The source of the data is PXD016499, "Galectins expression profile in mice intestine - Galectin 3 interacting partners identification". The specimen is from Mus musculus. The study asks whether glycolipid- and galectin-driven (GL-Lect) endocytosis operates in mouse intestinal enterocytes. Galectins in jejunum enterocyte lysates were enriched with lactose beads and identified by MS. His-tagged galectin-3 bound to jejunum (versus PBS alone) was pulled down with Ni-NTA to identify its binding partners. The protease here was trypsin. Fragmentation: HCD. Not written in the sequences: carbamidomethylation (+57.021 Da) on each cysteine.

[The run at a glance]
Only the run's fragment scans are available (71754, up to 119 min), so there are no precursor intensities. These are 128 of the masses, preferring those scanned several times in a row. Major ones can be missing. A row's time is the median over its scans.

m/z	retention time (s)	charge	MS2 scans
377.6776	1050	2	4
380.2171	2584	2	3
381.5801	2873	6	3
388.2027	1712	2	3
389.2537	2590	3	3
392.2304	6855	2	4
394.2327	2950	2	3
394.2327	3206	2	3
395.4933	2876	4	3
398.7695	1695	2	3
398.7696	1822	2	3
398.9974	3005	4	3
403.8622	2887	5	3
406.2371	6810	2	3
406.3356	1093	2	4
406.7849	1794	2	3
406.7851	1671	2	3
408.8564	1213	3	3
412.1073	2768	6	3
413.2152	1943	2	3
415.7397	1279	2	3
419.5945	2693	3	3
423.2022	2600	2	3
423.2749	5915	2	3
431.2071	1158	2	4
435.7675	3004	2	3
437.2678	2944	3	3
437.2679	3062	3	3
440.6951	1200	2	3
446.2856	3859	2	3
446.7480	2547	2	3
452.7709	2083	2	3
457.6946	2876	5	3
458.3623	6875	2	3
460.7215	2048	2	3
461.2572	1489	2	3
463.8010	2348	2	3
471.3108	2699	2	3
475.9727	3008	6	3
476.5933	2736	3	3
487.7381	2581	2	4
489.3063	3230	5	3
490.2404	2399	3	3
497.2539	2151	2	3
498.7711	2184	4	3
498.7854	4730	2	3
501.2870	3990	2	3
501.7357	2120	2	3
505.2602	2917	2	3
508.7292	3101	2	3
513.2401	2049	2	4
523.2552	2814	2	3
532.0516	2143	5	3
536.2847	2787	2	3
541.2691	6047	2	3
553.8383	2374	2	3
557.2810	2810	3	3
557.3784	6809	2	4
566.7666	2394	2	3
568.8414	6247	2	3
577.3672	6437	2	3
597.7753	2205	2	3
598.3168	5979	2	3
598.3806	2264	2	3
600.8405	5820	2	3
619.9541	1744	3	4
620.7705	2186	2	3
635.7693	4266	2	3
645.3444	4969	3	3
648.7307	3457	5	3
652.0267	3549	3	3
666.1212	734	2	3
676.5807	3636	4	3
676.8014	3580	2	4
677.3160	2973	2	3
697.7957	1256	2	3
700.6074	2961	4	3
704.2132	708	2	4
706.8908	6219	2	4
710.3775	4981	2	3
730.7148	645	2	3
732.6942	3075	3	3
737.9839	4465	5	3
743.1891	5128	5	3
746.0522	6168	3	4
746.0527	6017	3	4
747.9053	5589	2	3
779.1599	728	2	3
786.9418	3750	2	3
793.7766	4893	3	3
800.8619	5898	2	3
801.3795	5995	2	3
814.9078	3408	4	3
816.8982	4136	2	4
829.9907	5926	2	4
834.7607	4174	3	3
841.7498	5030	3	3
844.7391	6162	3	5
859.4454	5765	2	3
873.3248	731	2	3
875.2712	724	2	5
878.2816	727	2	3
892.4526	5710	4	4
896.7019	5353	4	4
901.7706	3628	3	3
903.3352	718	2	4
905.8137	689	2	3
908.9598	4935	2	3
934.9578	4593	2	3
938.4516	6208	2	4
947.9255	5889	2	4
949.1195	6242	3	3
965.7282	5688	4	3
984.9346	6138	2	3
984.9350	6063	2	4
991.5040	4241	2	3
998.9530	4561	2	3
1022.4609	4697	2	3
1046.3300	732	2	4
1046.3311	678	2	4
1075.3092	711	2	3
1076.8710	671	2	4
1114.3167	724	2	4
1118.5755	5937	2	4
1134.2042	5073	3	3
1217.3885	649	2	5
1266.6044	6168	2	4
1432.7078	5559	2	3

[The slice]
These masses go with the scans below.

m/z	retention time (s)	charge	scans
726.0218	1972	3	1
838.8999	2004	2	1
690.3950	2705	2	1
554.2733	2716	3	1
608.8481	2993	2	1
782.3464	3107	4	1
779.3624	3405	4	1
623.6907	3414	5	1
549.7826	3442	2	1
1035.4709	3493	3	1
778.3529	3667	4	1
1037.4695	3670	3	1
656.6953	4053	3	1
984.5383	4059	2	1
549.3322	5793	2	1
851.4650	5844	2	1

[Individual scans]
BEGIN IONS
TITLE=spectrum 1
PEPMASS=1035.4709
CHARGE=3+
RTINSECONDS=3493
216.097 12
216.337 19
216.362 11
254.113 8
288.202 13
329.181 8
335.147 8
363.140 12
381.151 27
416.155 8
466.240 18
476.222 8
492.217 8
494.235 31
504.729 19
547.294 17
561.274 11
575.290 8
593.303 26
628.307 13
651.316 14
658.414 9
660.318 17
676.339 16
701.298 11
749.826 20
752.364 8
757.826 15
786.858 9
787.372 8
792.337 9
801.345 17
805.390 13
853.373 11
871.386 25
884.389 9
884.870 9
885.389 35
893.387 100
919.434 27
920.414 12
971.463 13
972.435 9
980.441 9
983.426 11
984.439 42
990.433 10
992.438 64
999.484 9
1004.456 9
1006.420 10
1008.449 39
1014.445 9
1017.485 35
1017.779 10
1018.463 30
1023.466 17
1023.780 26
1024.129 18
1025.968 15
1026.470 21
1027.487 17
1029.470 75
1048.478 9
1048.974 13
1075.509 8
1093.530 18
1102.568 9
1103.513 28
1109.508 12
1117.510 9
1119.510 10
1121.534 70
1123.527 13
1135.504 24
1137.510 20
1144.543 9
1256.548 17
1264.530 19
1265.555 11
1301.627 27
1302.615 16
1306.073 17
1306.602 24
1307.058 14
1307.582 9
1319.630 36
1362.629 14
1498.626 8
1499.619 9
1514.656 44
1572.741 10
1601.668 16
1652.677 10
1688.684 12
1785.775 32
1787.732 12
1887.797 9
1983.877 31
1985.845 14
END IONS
Interpretation: EGGHIVYDHLPTPSSPH[+15.9949]ESENEECVRI
Estimated confidence: 0.55
Alternative assignments: EGGHIVYDHLPTPSSP[+15.9949]HESENEECVRI (confidence 0.30)
Peak identities (first sequence): 216.097 (a3), 288.202 (y2), 363.140 (b4-H2O), 381.151 (b4), 416.155 (internal-YDH), 466.240 (a5), 476.222 (b5-H2O), 494.235 (b5), 504.729 (b9^2+), 547.294 (y4), 561.274 (b10^2+), 575.290 (b6-H2O), 593.303 (b6), 651.316 (b12-H2O^2+), 660.318 (b12^2+), 676.339 (y5), 752.364 (b14^2+), 757.826 (y12^2+), 787.372 (y6-H2O), 792.337 (y13-H2O^2+), 801.345 (y13^2+), 805.390 (y6), 853.373 (b8-H2O), 871.386 (b8), 884.389 (y15-H2O^2+), 884.870 (y15-NH3^2+), 893.387 (y15^2+), 919.434 (y7), 983.426 (y17-H2O^2+), 990.433 (b9-H2O), 992.438 (y17^2+), 1008.449 (b9), 1029.470 (precursor-H2O^3+), 1048.478 (y8), 1048.974 (y18^2+), 1103.513 (b10-H2O), 1117.510 (y19^2+), 1121.534 (b10), 1135.504 (y9), 1256.548 (y21^2+), 1264.530 (y10), 1301.627 (b12-H2O), 1306.073 (y22^2+), 1319.630 (b12), 1362.629 (y23^2+), 1514.656 (y12), 1572.741 (b15-H2O), 1601.668 (y13), 1785.775 (y15), 1983.877 (y17)

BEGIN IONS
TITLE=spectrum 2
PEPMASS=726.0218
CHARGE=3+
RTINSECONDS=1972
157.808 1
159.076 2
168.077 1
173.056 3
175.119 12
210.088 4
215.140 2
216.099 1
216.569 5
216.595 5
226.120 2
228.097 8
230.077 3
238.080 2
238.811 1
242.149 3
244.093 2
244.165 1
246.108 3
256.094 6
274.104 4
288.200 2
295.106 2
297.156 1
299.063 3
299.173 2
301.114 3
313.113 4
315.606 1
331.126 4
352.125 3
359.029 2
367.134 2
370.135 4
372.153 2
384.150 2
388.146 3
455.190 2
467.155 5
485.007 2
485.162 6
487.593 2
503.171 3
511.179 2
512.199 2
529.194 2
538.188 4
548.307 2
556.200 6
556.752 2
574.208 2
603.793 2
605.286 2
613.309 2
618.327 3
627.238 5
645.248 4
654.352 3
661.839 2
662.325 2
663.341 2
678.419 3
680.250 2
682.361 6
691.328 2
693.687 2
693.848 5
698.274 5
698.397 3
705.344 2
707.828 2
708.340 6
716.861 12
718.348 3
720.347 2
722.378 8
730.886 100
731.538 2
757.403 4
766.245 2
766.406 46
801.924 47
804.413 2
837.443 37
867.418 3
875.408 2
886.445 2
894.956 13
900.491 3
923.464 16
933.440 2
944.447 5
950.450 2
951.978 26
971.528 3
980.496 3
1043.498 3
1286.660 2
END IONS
Interpretation: DGTGGDAAAPGAAGTQAELPHRR
Estimated confidence: 0.99
Peak identities: 159.076 (internal-GT), 173.056 (b2), 175.119 (y1), 216.099 (internal-GTG), 226.120 (internal-APG), 230.077 (internal-GGD), 244.093 (internal-GDA), 246.108 (a3), 256.094 (b3-H2O), 274.104 (b3), 297.156 (internal-AAPG), 301.114 (internal-GGDA), 313.113 (b4-H2O), 331.126 (b4), 370.135 (b5-H2O), 388.146 (b5), 485.162 (b6-H2O), 503.171 (b6), 548.307 (y4-NH3), 556.200 (b7-H2O), 574.208 (b7), 618.327 (y11^2+), 627.238 (b8-H2O), 645.248 (b8), 678.419 (y5), 682.361 (y13^2+), 698.274 (b9-H2O), 720.347 (precursor-NH3^3+), 722.378 (y14-NH3^2+), 730.886 (y14^2+), 757.403 (y15-H2O^2+), 766.406 (y15^2+), 801.924 (y16^2+), 837.443 (y17^2+), 886.445 (y18-NH3^2+), 894.956 (y18^2+), 923.464 (y19^2+), 951.978 (y20^2+)

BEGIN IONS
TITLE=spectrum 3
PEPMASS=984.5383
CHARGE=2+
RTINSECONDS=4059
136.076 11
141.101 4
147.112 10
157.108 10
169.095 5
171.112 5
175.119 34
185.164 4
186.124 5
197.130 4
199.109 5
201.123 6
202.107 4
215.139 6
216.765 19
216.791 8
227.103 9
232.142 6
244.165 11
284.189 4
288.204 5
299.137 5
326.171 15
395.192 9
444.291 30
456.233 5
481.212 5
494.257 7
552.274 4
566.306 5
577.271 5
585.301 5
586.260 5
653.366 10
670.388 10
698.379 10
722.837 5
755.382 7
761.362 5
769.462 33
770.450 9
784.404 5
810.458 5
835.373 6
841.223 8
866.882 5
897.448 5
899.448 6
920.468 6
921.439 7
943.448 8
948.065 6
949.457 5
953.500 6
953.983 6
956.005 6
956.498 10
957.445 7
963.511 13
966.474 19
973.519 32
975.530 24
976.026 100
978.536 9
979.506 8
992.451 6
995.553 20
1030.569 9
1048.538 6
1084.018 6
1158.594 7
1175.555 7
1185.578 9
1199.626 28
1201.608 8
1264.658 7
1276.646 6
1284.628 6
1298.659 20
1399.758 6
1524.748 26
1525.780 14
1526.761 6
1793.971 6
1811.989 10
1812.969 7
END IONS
Interpretation: RGQNIQLYPEVPEVLGR
Estimated confidence: 0.99
Peak identities: 136.076 (imm(Y)), 157.108 (y1-H2O), 171.112 (internal-LG), 175.119 (y1), 197.130 (internal-VP), 199.109 (internal-PE-CO), 227.103 (internal-PE), 232.142 (y2), 326.171 (internal-PEV), 444.291 (y4), 456.233 (b4), 653.366 (y6-NH3), 670.388 (y6), 698.379 (b12^2+), 769.462 (y7), 810.458 (b7), 956.498 (b8-NH3), 973.519 (b8), 975.530 (precursor-H2O^2+), 976.026 (precursor-NH3^2+), 978.536 (y9-NH3), 995.553 (y9), 1158.594 (y10), 1199.626 (b10), 1399.758 (y12), 1793.971 (b16), 1811.989 (y16)

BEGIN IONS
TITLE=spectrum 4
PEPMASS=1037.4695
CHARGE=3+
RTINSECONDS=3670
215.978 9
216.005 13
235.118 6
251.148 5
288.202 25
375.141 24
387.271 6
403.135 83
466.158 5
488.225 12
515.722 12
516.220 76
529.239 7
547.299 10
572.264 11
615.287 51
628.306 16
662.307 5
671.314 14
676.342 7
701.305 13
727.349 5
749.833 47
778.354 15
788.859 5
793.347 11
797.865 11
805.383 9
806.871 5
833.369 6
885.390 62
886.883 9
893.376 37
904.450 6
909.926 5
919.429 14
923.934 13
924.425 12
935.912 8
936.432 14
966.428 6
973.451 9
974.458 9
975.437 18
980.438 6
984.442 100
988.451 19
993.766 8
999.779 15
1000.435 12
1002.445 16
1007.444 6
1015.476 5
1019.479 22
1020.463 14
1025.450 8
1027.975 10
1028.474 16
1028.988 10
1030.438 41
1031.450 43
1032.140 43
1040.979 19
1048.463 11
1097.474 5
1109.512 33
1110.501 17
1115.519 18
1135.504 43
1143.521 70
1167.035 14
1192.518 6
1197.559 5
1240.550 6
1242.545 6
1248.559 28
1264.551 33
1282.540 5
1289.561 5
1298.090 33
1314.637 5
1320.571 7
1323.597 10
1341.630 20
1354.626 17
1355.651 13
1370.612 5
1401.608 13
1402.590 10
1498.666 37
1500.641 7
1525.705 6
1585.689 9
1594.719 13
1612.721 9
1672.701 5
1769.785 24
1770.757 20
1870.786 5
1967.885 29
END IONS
Interpretation: EGGHIVYDHLPTPSSPHESENEECVRI, carrying a sodium ion in place of a proton (+21.982 Da) at an undetermined site
Estimated confidence: 0.85
Alternative assignments: something else (confidence 0.15)
Peak identities: 235.118 (internal-PH), 251.148 (internal-HI), 288.202 (y2), 375.141 (a4), 387.271 (y3), 403.135 (b4), 488.225 (a5), 515.722 (b9^2+), 516.220 (b5), 529.239 (internal-YDHL), 547.299 (y4), 572.264 (b10^2+), 615.287 (b6), 662.307 (b12-H2O^2+), 671.314 (b12^2+), 676.342 (y5), 701.305 (y11^2+), 749.833 (y12^2+), 778.354 (b7), 793.347 (y13^2+), 797.865 (b15-H2O^2+), 805.383 (y6), 806.871 (b15^2+), 885.390 (y15^2+), 893.376 (b8), 919.429 (y7), 923.934 (b17^2+), 935.912 (y16^2+), 975.437 (y17-H2O^2+), 984.442 (y17^2+), 988.451 (b18^2+), 1002.445 (a9), 1030.438 (b9), 1031.450 (precursor-H2O^3+), 1040.979 (y18^2+), 1048.463 (y8), 1109.512 (y19^2+), 1115.519 (a10), 1135.504 (y9), 1143.521 (b10), 1167.035 (y20^2+), 1240.550 (b11), 1248.559 (y21^2+), 1264.551 (y10), 1282.540 (b23^2+), 1289.561 (y22-NH3^2+), 1298.090 (y22^2+), 1323.597 (b12-H2O), 1341.630 (b12), 1354.626 (y23^2+), 1401.608 (y11), 1498.666 (y12), 1525.705 (b14), 1585.689 (y13), 1594.719 (b15-H2O), 1612.721 (b15), 1672.701 (y14), 1769.785 (y15), 1967.885 (y17)

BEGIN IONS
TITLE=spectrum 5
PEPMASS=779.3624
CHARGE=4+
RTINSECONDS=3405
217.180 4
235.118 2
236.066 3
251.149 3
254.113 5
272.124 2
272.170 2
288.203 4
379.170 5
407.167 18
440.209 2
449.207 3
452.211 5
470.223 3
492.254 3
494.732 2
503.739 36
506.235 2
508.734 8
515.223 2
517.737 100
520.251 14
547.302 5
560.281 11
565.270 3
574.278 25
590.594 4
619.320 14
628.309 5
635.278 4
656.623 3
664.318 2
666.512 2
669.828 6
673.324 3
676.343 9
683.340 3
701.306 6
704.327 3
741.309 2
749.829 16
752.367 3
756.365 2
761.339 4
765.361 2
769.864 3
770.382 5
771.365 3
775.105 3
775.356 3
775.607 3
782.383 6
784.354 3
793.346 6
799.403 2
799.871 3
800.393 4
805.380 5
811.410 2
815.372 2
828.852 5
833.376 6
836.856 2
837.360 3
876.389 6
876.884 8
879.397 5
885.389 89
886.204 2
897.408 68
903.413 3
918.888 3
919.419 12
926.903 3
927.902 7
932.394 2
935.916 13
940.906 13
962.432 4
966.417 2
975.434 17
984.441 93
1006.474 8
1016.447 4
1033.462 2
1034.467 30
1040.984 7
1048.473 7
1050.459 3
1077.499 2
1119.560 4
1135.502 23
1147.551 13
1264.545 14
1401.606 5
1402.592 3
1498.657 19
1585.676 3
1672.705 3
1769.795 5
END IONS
Relative to scan 4, the neutral mass is about 4.03 Da heavier. Shared peaks include scan 4's y13, y13^2+, y14, y15, y15^2+, y16^2+, y17^2+ and y18^2+. Shifted by that mass: scan 4's b4 to 407.167, b5 to 520.251, b6 to 619.320, b7 to 782.383, b8 to 897.408.
Interpretation: [+26.0157]-EGGHIVYDHLPTPSSPHESENEECVRI
Estimated confidence: 0.90
Peak identities: 235.118 (internal-PH), 251.149 (internal-HI), 254.113 (internal-PSS-H2O), 272.124 (internal-PSS), 288.203 (y2), 379.170 (a4), 407.167 (b4), 440.209 (b8-H2O^2+), 449.207 (b8^2+), 470.223 (internal-PTPSS), 492.254 (a5), 506.235 (internal-PSSPH), 508.734 (b9-H2O^2+), 515.223 (internal-VYDH), 517.737 (b9^2+), 520.251 (b5), 547.302 (y4), 565.270 (b10-H2O^2+), 574.278 (b10^2+), 590.594 (y15^3+), 619.320 (b6), 635.278 (internal-PSSPHE), 656.623 (y17^3+), 664.318 (b12-H2O^2+), 673.324 (b12^2+), 676.343 (y5), 701.306 (y11^2+), 741.309 (y12-NH3^2+), 749.829 (y12^2+), 756.365 (b14-H2O^2+), 765.361 (b14^2+), 775.105 (precursor-NH3^4+), 775.356 (precursor-NH3^4+ 13C), 775.607 (precursor-NH3^4+ 13C2), 782.383 (b7), 784.354 (y13-H2O^2+), 793.346 (y13^2+), 799.871 (b15-H2O^2+), 805.380 (y6), 836.856 (y14^2+), 837.360 (y14^2+ 13C), 876.389 (y15-H2O^2+), 876.884 (y15-NH3^2+), 879.397 (b8-H2O), 885.389 (y15^2+), 897.408 (b8), 903.413 (y23^3+), 919.419 (y7), 926.903 (y16-H2O^2+), 935.916 (y16^2+), 975.434 (y17-H2O^2+), 984.441 (y17^2+), 1006.474 (a9), 1016.447 (b9-H2O), 1034.467 (b9), 1040.984 (y18^2+), 1048.473 (y8), 1119.560 (a10), 1135.502 (y9), 1147.551 (b10), 1264.545 (y10), 1401.606 (y11), 1498.657 (y12), 1585.676 (y13), 1672.705 (y14), 1769.795 (y15)

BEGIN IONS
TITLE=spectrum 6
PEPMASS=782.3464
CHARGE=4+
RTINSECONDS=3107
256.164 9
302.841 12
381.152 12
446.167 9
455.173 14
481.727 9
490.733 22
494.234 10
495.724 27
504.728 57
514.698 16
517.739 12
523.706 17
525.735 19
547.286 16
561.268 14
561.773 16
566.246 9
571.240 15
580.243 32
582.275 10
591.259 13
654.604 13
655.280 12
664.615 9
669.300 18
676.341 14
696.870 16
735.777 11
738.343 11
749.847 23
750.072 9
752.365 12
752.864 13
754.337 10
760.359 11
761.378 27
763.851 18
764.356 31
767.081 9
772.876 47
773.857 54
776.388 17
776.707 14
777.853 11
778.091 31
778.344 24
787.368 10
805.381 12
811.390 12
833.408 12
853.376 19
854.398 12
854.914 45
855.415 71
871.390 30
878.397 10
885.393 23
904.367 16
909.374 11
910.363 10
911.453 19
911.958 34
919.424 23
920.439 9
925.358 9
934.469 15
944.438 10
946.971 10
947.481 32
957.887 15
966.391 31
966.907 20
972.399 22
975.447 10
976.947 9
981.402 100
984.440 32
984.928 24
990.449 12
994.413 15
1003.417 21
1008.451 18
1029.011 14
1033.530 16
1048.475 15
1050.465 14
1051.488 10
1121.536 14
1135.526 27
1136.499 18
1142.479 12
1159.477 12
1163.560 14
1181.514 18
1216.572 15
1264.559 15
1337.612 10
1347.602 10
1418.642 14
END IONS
Interpretation: no peptide assigned

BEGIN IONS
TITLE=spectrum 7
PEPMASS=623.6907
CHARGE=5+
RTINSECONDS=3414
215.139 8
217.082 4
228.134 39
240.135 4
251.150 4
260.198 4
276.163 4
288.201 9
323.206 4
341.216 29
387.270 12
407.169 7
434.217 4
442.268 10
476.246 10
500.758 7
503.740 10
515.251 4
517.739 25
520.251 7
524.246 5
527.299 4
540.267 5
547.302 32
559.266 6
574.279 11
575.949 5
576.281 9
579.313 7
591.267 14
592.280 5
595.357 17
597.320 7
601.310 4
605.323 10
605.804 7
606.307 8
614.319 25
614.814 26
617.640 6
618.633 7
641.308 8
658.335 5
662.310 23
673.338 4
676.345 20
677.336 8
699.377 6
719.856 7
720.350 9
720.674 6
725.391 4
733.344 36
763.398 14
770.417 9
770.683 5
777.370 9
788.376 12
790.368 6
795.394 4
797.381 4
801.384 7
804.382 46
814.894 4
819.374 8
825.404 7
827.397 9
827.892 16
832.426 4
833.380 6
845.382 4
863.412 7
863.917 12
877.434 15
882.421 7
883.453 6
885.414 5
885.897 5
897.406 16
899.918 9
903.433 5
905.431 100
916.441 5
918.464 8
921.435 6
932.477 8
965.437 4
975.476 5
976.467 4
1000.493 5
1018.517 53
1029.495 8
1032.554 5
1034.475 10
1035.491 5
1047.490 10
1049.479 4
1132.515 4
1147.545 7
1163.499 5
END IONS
Interpretation: [+26.0157]-EGGHIVYDHLPTPSSPHESENEECVRI
Estimated confidence: 0.35
Alternative assignments: something else (confidence 0.65)
Peak identities: 288.201 (y2), 387.270 (y3), 407.169 (b4), 517.739 (b9^2+), 520.251 (b5), 547.302 (y4), 574.279 (b10^2+), 601.310 (b6-H2O), 617.640 (b17^3+), 658.335 (y5-H2O), 673.338 (b12^2+), 676.345 (y5), 770.683 (b21^3+), 788.376 (y6-NH3), 897.406 (b8), 903.433 (y23^3+), 1034.475 (b9), 1147.545 (b10)

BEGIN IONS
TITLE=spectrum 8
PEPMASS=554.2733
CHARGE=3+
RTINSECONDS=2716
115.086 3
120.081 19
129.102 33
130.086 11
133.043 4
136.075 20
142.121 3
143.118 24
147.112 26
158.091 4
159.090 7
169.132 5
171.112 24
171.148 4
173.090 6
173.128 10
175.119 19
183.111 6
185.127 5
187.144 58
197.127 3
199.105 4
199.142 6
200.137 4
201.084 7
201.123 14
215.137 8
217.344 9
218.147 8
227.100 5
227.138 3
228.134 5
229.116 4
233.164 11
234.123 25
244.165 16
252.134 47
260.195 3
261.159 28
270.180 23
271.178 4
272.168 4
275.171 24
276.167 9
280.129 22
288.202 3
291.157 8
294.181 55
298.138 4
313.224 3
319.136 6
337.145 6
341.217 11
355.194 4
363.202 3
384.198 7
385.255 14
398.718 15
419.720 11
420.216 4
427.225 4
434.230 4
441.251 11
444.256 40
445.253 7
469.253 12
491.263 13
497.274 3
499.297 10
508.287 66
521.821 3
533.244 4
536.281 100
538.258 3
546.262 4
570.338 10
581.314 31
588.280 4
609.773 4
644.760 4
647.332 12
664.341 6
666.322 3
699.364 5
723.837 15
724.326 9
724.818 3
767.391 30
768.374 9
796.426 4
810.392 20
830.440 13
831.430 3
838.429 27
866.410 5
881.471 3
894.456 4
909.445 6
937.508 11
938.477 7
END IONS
Interpretation: TIDLCNNPMTKEPK
Estimated confidence: 0.90
Peak identities: 129.102 (y1-H2O), 130.086 (y1-NH3), 133.043 (imm(C(cam))), 147.112 (y1), 187.144 (a2), 197.127 (b2-H2O), 215.137 (b2), 227.138 (y2-NH3), 244.165 (y2), 355.194 (y3-H2O), 666.322 (y11^2+), 723.837 (y12^2+), 830.440 (y7)

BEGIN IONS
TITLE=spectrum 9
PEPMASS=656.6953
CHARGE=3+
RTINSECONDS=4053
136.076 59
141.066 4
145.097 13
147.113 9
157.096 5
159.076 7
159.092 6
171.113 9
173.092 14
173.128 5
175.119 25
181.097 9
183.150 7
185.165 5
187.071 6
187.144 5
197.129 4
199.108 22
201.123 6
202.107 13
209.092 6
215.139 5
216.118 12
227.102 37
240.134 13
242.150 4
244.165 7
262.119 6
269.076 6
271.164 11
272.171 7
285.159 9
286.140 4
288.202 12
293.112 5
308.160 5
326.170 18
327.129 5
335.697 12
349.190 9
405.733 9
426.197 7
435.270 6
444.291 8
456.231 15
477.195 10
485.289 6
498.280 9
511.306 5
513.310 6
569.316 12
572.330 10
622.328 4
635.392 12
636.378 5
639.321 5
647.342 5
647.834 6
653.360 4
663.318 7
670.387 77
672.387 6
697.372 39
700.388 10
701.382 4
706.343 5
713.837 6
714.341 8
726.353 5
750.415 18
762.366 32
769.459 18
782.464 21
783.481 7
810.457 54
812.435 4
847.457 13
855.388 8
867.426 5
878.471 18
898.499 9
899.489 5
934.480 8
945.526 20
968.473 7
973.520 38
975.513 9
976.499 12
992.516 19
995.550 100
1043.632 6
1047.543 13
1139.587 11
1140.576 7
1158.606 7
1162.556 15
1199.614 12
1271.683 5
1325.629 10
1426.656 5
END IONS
Same neutral mass as scan 3, in a different charge state and at about the same time. The peaks in common include scan 3's b8, b10, y1, y4, y6, y7, y9 and y10.
Interpretation: RGQNIQLYPEVPEVLGR
Estimated confidence: 0.99
Peak identities: 136.076 (imm(Y)), 171.113 (internal-LG), 175.119 (y1), 197.129 (internal-VP), 199.108 (internal-PE-CO), 209.092 (internal-PE-H2O), 227.102 (internal-PE), 242.150 (internal-IQ), 285.159 (b5^2+), 308.160 (internal-PEV-H2O), 326.170 (internal-PEV), 335.697 (y6^2+), 349.190 (b6^2+), 405.733 (b7^2+), 444.291 (y4), 456.231 (b4), 498.280 (y9^2+), 569.316 (b5), 653.360 (y6-NH3), 670.387 (y6), 697.372 (b6), 700.388 (y12^2+), 769.459 (y7), 782.464 (a7), 810.457 (b7), 812.435 (b14^2+), 898.499 (y8), 945.526 (a8), 973.520 (b8), 995.550 (y9), 1158.606 (y10), 1199.614 (b10)
Likely also present: GTVGEPTYDAEFQHFLR/3 at m/z 656.32, with 159.076 (b2), 288.202 (y2), 435.270 (y3), 572.330 (y4), 847.457 (y6), 976.499 (y7), 1162.556 (y9), 1325.629 (y10)

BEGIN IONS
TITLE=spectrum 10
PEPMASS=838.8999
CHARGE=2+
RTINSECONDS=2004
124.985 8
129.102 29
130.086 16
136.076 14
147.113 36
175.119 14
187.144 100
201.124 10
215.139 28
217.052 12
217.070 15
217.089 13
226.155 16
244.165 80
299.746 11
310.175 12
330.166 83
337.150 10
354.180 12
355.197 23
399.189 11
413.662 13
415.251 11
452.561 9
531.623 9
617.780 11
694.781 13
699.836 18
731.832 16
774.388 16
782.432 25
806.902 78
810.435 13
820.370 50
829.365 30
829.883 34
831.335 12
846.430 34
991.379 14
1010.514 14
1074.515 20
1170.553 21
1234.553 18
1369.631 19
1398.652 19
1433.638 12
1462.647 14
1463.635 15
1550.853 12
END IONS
Against scan 8, the neutral mass is about 15.99 Da heavier. The peaks in common include that scan's b2, y1 and y2. Moved by the same mass, divided by the ion's charge: that scan's y7 to 846.430, y12^2+ to 731.832.
Interpretation: TIDLCNNPM[+15.9949]TKEPK
Estimated confidence: 0.98
Peak identities: 129.102 (y1-H2O), 130.086 (y1-NH3), 147.113 (y1), 187.144 (a2), 215.139 (b2), 226.155 (y2-H2O), 244.165 (y2), 330.166 (b3), 355.197 (y3-H2O), 617.780 (y10^2+), 699.836 (y12-CH4SO^2+), 731.832 (y12^2+), 806.902 (precursor-CH4SO^2+), 829.883 (precursor-H2O^2+), 846.430 (y7), 1074.515 (y9), 1170.553 (y10-CH4SO), 1234.553 (y10), 1369.631 (b12-CH4SO), 1433.638 (b12), 1462.647 (y12)

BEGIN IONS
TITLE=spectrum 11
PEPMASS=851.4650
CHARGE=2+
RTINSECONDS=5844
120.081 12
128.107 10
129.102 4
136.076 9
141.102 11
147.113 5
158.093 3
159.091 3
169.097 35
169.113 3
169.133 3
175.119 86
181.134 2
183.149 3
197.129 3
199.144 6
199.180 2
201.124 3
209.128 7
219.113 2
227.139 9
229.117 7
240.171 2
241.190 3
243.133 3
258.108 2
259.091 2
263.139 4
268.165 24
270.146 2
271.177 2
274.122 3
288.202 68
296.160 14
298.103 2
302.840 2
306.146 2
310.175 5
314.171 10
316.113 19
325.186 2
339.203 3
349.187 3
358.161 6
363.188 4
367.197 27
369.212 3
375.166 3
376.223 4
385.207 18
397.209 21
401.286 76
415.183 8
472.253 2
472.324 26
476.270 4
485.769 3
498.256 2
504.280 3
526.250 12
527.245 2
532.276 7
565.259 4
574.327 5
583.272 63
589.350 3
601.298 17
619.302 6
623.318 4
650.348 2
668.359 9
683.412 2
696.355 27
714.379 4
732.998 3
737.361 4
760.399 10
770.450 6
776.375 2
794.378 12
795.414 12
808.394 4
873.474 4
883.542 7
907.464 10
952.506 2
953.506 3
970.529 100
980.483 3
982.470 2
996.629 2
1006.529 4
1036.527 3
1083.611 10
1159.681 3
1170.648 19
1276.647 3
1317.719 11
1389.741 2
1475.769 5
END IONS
Interpretation: [+42.0106]-LASAFSLPIGESLAQR
Estimated confidence: 0.85
Alternative assignments: something else (confidence 0.15)
Peak identities: 120.081 (imm(F)), 128.107 (a1), 158.093 (y1-NH3), 175.119 (y1), 199.144 (a2), 209.128 (b2-H2O), 227.139 (b2), 268.165 (internal-PIG), 296.160 (b3-H2O), 306.146 (internal-SAF), 314.171 (b3), 367.197 (b4-H2O), 385.207 (b4), 397.209 (internal-PIGE), 485.769 (y9^2+), 504.280 (a5), 532.276 (b5), 574.327 (y5), 601.298 (b6-H2O), 619.302 (b6), 650.348 (y12-H2O^2+), 714.379 (b7-H2O), 760.399 (y7), 873.474 (y8), 952.506 (y9-H2O), 953.506 (y9-NH3), 970.529 (y9), 1083.611 (y10), 1170.648 (y11), 1317.719 (y12), 1475.769 (y14)

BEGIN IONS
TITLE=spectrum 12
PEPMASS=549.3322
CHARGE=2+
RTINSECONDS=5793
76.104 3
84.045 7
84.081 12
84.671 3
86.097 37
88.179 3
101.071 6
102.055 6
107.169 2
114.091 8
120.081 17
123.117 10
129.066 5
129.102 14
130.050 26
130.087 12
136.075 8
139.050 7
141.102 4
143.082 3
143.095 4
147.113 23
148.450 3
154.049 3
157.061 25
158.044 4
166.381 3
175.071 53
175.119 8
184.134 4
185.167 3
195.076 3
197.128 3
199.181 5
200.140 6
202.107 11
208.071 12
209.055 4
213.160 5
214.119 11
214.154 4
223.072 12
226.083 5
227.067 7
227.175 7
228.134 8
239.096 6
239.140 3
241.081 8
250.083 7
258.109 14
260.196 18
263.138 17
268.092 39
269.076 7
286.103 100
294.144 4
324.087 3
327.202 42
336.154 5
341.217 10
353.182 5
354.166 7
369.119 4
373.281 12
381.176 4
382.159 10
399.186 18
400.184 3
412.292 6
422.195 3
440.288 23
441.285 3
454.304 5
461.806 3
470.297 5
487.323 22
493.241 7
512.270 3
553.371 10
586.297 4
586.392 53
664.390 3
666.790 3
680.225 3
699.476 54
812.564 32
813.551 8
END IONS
Interpretation: [+42.0106]-DQLIVNLLK
Estimated confidence: 0.65
Alternative assignments: something else (confidence 0.35)
Peak identities: 84.045 (imm(Q-NH3)), 84.081 (imm(K-NH3)), 86.097 (imm(L/I)), 101.071 (imm(Q)), 129.102 (y1-H2O), 130.050 (a1), 130.087 (y1-NH3), 147.113 (y1), 158.044 (b1), 199.181 (internal-LI-CO), 200.140 (internal-NL-CO), 213.160 (internal-IV), 214.119 (internal-VN), 227.175 (internal-LI), 228.134 (internal-NL), 258.109 (a2), 260.196 (y2), 268.092 (b2-H2O), 269.076 (b2-NH3), 286.103 (b2), 327.202 (internal-IVN), 341.217 (internal-NLL), 373.281 (y3), 381.176 (b3-H2O), 382.159 (b3-NH3), 399.186 (b3), 440.288 (internal-LIVN), 454.304 (internal-QLIV), 470.297 (y4-NH3), 487.323 (y4), 512.270 (b4), 586.392 (y5), 699.476 (y6), 812.564 (y7)

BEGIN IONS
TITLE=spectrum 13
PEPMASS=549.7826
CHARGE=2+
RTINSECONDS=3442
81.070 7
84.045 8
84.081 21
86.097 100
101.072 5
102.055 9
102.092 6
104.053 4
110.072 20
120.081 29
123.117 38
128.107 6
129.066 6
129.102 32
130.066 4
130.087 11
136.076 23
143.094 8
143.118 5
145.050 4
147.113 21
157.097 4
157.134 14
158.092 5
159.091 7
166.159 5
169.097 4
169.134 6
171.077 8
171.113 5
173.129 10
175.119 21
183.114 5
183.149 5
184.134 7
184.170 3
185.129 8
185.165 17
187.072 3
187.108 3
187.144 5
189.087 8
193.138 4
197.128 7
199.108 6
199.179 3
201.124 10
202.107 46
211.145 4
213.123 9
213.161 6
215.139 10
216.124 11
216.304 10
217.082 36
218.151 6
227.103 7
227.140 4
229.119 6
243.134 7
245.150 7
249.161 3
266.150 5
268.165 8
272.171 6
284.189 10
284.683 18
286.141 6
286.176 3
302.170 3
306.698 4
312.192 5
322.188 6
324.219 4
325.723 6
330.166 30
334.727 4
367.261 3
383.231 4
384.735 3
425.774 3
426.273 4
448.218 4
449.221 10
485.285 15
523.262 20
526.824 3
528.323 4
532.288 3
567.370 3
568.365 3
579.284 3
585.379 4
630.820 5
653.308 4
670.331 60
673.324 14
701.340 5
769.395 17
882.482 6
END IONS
Interpretation: TDLVFGQYR
Estimated confidence: 0.99
Peak identities: 84.045 (imm(Q-NH3)), 86.097 (imm(L/I)), 101.072 (imm(Q)), 120.081 (imm(F)), 136.076 (imm(Y)), 158.092 (y1-NH3), 175.119 (y1), 189.087 (a2), 217.082 (b2), 302.170 (a3), 330.166 (b3), 523.262 (y4), 653.308 (y5-NH3), 670.331 (y5), 769.395 (y6), 882.482 (y7)

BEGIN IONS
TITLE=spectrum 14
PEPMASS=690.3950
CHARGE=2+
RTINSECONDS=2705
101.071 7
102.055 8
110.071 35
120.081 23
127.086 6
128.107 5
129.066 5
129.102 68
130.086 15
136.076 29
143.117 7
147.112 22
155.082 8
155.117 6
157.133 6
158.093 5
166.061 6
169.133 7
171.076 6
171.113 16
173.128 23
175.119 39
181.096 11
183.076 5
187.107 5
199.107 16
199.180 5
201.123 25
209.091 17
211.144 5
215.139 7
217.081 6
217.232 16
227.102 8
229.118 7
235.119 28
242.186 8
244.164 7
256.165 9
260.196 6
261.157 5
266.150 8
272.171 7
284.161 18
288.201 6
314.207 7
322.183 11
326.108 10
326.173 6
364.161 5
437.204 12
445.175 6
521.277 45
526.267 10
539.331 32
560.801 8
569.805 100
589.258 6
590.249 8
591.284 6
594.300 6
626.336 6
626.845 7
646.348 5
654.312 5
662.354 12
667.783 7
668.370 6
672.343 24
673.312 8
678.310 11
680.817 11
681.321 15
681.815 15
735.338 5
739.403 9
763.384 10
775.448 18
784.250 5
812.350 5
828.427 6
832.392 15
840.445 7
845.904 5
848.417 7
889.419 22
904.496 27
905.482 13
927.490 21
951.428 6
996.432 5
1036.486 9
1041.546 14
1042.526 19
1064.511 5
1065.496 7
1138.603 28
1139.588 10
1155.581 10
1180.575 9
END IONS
Interpretation: KLPHELCTLIR
Estimated confidence: 0.99
Peak identities: 102.055 (imm(E)), 110.071 (imm(H)), 158.093 (y1-NH3), 175.119 (y1), 242.186 (b2), 288.201 (y2), 364.161 (internal-PHE), 521.277 (y8^2+), 560.801 (y9-H2O^2+), 569.805 (y9^2+), 775.448 (y6), 904.496 (y7), 1041.546 (y8), 1138.603 (y9)

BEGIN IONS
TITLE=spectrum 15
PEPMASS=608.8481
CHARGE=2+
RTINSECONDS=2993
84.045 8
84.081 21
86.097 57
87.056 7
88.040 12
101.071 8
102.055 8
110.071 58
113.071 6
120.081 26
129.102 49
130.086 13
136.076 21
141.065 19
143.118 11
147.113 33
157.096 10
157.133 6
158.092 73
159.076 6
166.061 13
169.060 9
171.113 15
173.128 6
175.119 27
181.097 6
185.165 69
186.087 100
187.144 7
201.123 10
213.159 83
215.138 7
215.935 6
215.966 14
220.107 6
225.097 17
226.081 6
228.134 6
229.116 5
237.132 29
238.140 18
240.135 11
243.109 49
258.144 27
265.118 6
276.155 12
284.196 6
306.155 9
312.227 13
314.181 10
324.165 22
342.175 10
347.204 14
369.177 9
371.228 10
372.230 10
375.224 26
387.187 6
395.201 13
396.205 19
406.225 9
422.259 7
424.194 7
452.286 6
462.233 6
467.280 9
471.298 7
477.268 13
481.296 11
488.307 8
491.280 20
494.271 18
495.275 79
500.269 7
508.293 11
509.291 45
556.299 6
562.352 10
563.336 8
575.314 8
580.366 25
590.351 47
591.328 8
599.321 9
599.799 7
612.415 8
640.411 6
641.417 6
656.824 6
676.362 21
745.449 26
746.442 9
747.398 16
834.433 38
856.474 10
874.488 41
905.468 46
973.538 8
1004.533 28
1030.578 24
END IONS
Interpretation: VLVASATLDTAR
Estimated confidence: 0.99
Peak identities: 86.097 (imm(L/I)), 88.040 (imm(D)), 158.092 (y1-NH3), 175.119 (y1), 185.165 (a2), 213.159 (b2), 240.135 (internal-VAS-H2O), 258.144 (internal-VAS), 284.196 (internal-LVA), 312.227 (b3), 347.204 (y3), 371.228 (internal-LVAS), 452.286 (b5-H2O), 462.233 (y4), 575.314 (y5), 676.362 (y6), 747.398 (y7), 834.433 (y8), 905.468 (y9), 1004.533 (y10)
Likely also present: NAGVEGSLIVEK/2 at m/z 608.33, with 147.113 (y1), 186.087 (b2), 243.109 (b3), 276.155 (y2), 342.175 (b4), 375.224 (y3), 488.307 (y4), 745.449 (y7), 874.488 (y8), 1030.578 (y10)

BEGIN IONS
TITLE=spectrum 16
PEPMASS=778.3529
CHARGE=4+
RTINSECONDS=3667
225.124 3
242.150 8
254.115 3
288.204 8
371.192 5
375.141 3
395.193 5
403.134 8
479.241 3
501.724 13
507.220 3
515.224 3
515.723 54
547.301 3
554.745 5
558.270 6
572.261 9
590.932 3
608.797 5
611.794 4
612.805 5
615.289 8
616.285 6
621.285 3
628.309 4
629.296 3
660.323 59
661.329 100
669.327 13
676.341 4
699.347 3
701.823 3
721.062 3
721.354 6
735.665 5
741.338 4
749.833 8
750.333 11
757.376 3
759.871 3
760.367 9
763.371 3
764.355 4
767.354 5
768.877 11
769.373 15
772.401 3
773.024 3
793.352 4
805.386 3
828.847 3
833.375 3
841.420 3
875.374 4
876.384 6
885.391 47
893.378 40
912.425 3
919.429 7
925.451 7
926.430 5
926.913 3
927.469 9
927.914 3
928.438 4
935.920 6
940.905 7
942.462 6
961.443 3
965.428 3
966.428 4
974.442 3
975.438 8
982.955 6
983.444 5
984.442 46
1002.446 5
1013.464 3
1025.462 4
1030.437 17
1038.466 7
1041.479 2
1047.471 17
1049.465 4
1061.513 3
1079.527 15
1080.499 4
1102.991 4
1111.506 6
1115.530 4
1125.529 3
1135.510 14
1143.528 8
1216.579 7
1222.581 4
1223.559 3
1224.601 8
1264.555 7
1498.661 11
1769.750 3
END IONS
The same neutral mass as scan 4, in a different charge state and at about the same time. Recurring here: that scan's y10, y12, y12^2+, y13^2+, y15, y15^2+, y16^2+ and y17^2+.
Interpretation: EGGHIVYDHLPTPSSPHESENEECVRI, carrying a sodium ion in place of a proton (+21.982 Da) at an undetermined site
Estimated confidence: 0.90
Peak identities: 288.204 (y2), 375.141 (a4), 403.134 (b4), 515.224 (internal-VYDH), 515.723 (b9^2+), 547.301 (y4), 572.261 (b10^2+), 611.794 (b11-H2O^2+), 615.289 (b6), 616.285 (b17^3+), 676.341 (y5), 749.833 (y12^2+), 750.333 (y12^2+ 13C), 763.371 (b14^2+), 793.352 (y13^2+), 805.386 (y6), 875.374 (b8-H2O), 876.384 (y15-H2O^2+), 885.391 (y15^2+), 893.378 (b8), 919.429 (y7), 926.913 (y16-H2O^2+), 935.920 (y16^2+), 975.438 (y17-H2O^2+), 984.442 (y17^2+), 1002.446 (a9), 1030.437 (b9), 1115.530 (a10), 1125.529 (b10-H2O), 1135.510 (y9), 1143.528 (b10), 1222.581 (b11-H2O), 1264.555 (y10), 1498.661 (y12), 1769.750 (y15)

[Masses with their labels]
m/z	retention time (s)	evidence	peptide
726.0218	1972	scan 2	DGTGGDAAAPGAAGTQAELPHRR
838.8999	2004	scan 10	TIDLCNNPM[+15.9949]TKEPK
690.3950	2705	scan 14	KLPHELCTLIR
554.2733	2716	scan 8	TIDLCNNPMTKEPK
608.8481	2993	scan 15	VLVASATLDTAR
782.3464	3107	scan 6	not assigned
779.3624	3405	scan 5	[+26.0157]-EGGHIVYDHLPTPSSPHESENEECVRI
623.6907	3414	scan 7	[+26.0157]-EGGHIVYDHLPTPSSPHESENEECVRI (only a guess)
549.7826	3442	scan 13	TDLVFGQYR
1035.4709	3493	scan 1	EGGHIVYDHLPTPSSPH[+15.9949]ESENEECVRI (site uncertain)
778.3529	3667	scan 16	EGGHIVYDHLPTPSSPHESENEECVRI and a sodium ion in place of a proton (+21.982 Da), position not fixed by the fragments
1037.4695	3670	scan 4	EGGHIVYDHLPTPSSPHESENEECVRI and a sodium ion in place of a proton (+21.982 Da), position not fixed by the fragments
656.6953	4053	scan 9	RGQNIQLYPEVPEVLGR
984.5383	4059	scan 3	RGQNIQLYPEVPEVLGR
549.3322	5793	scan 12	[+42.0106]-DQLIVNLLK (uncertain)
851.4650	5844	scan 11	[+42.0106]-LASAFSLPIGESLAQR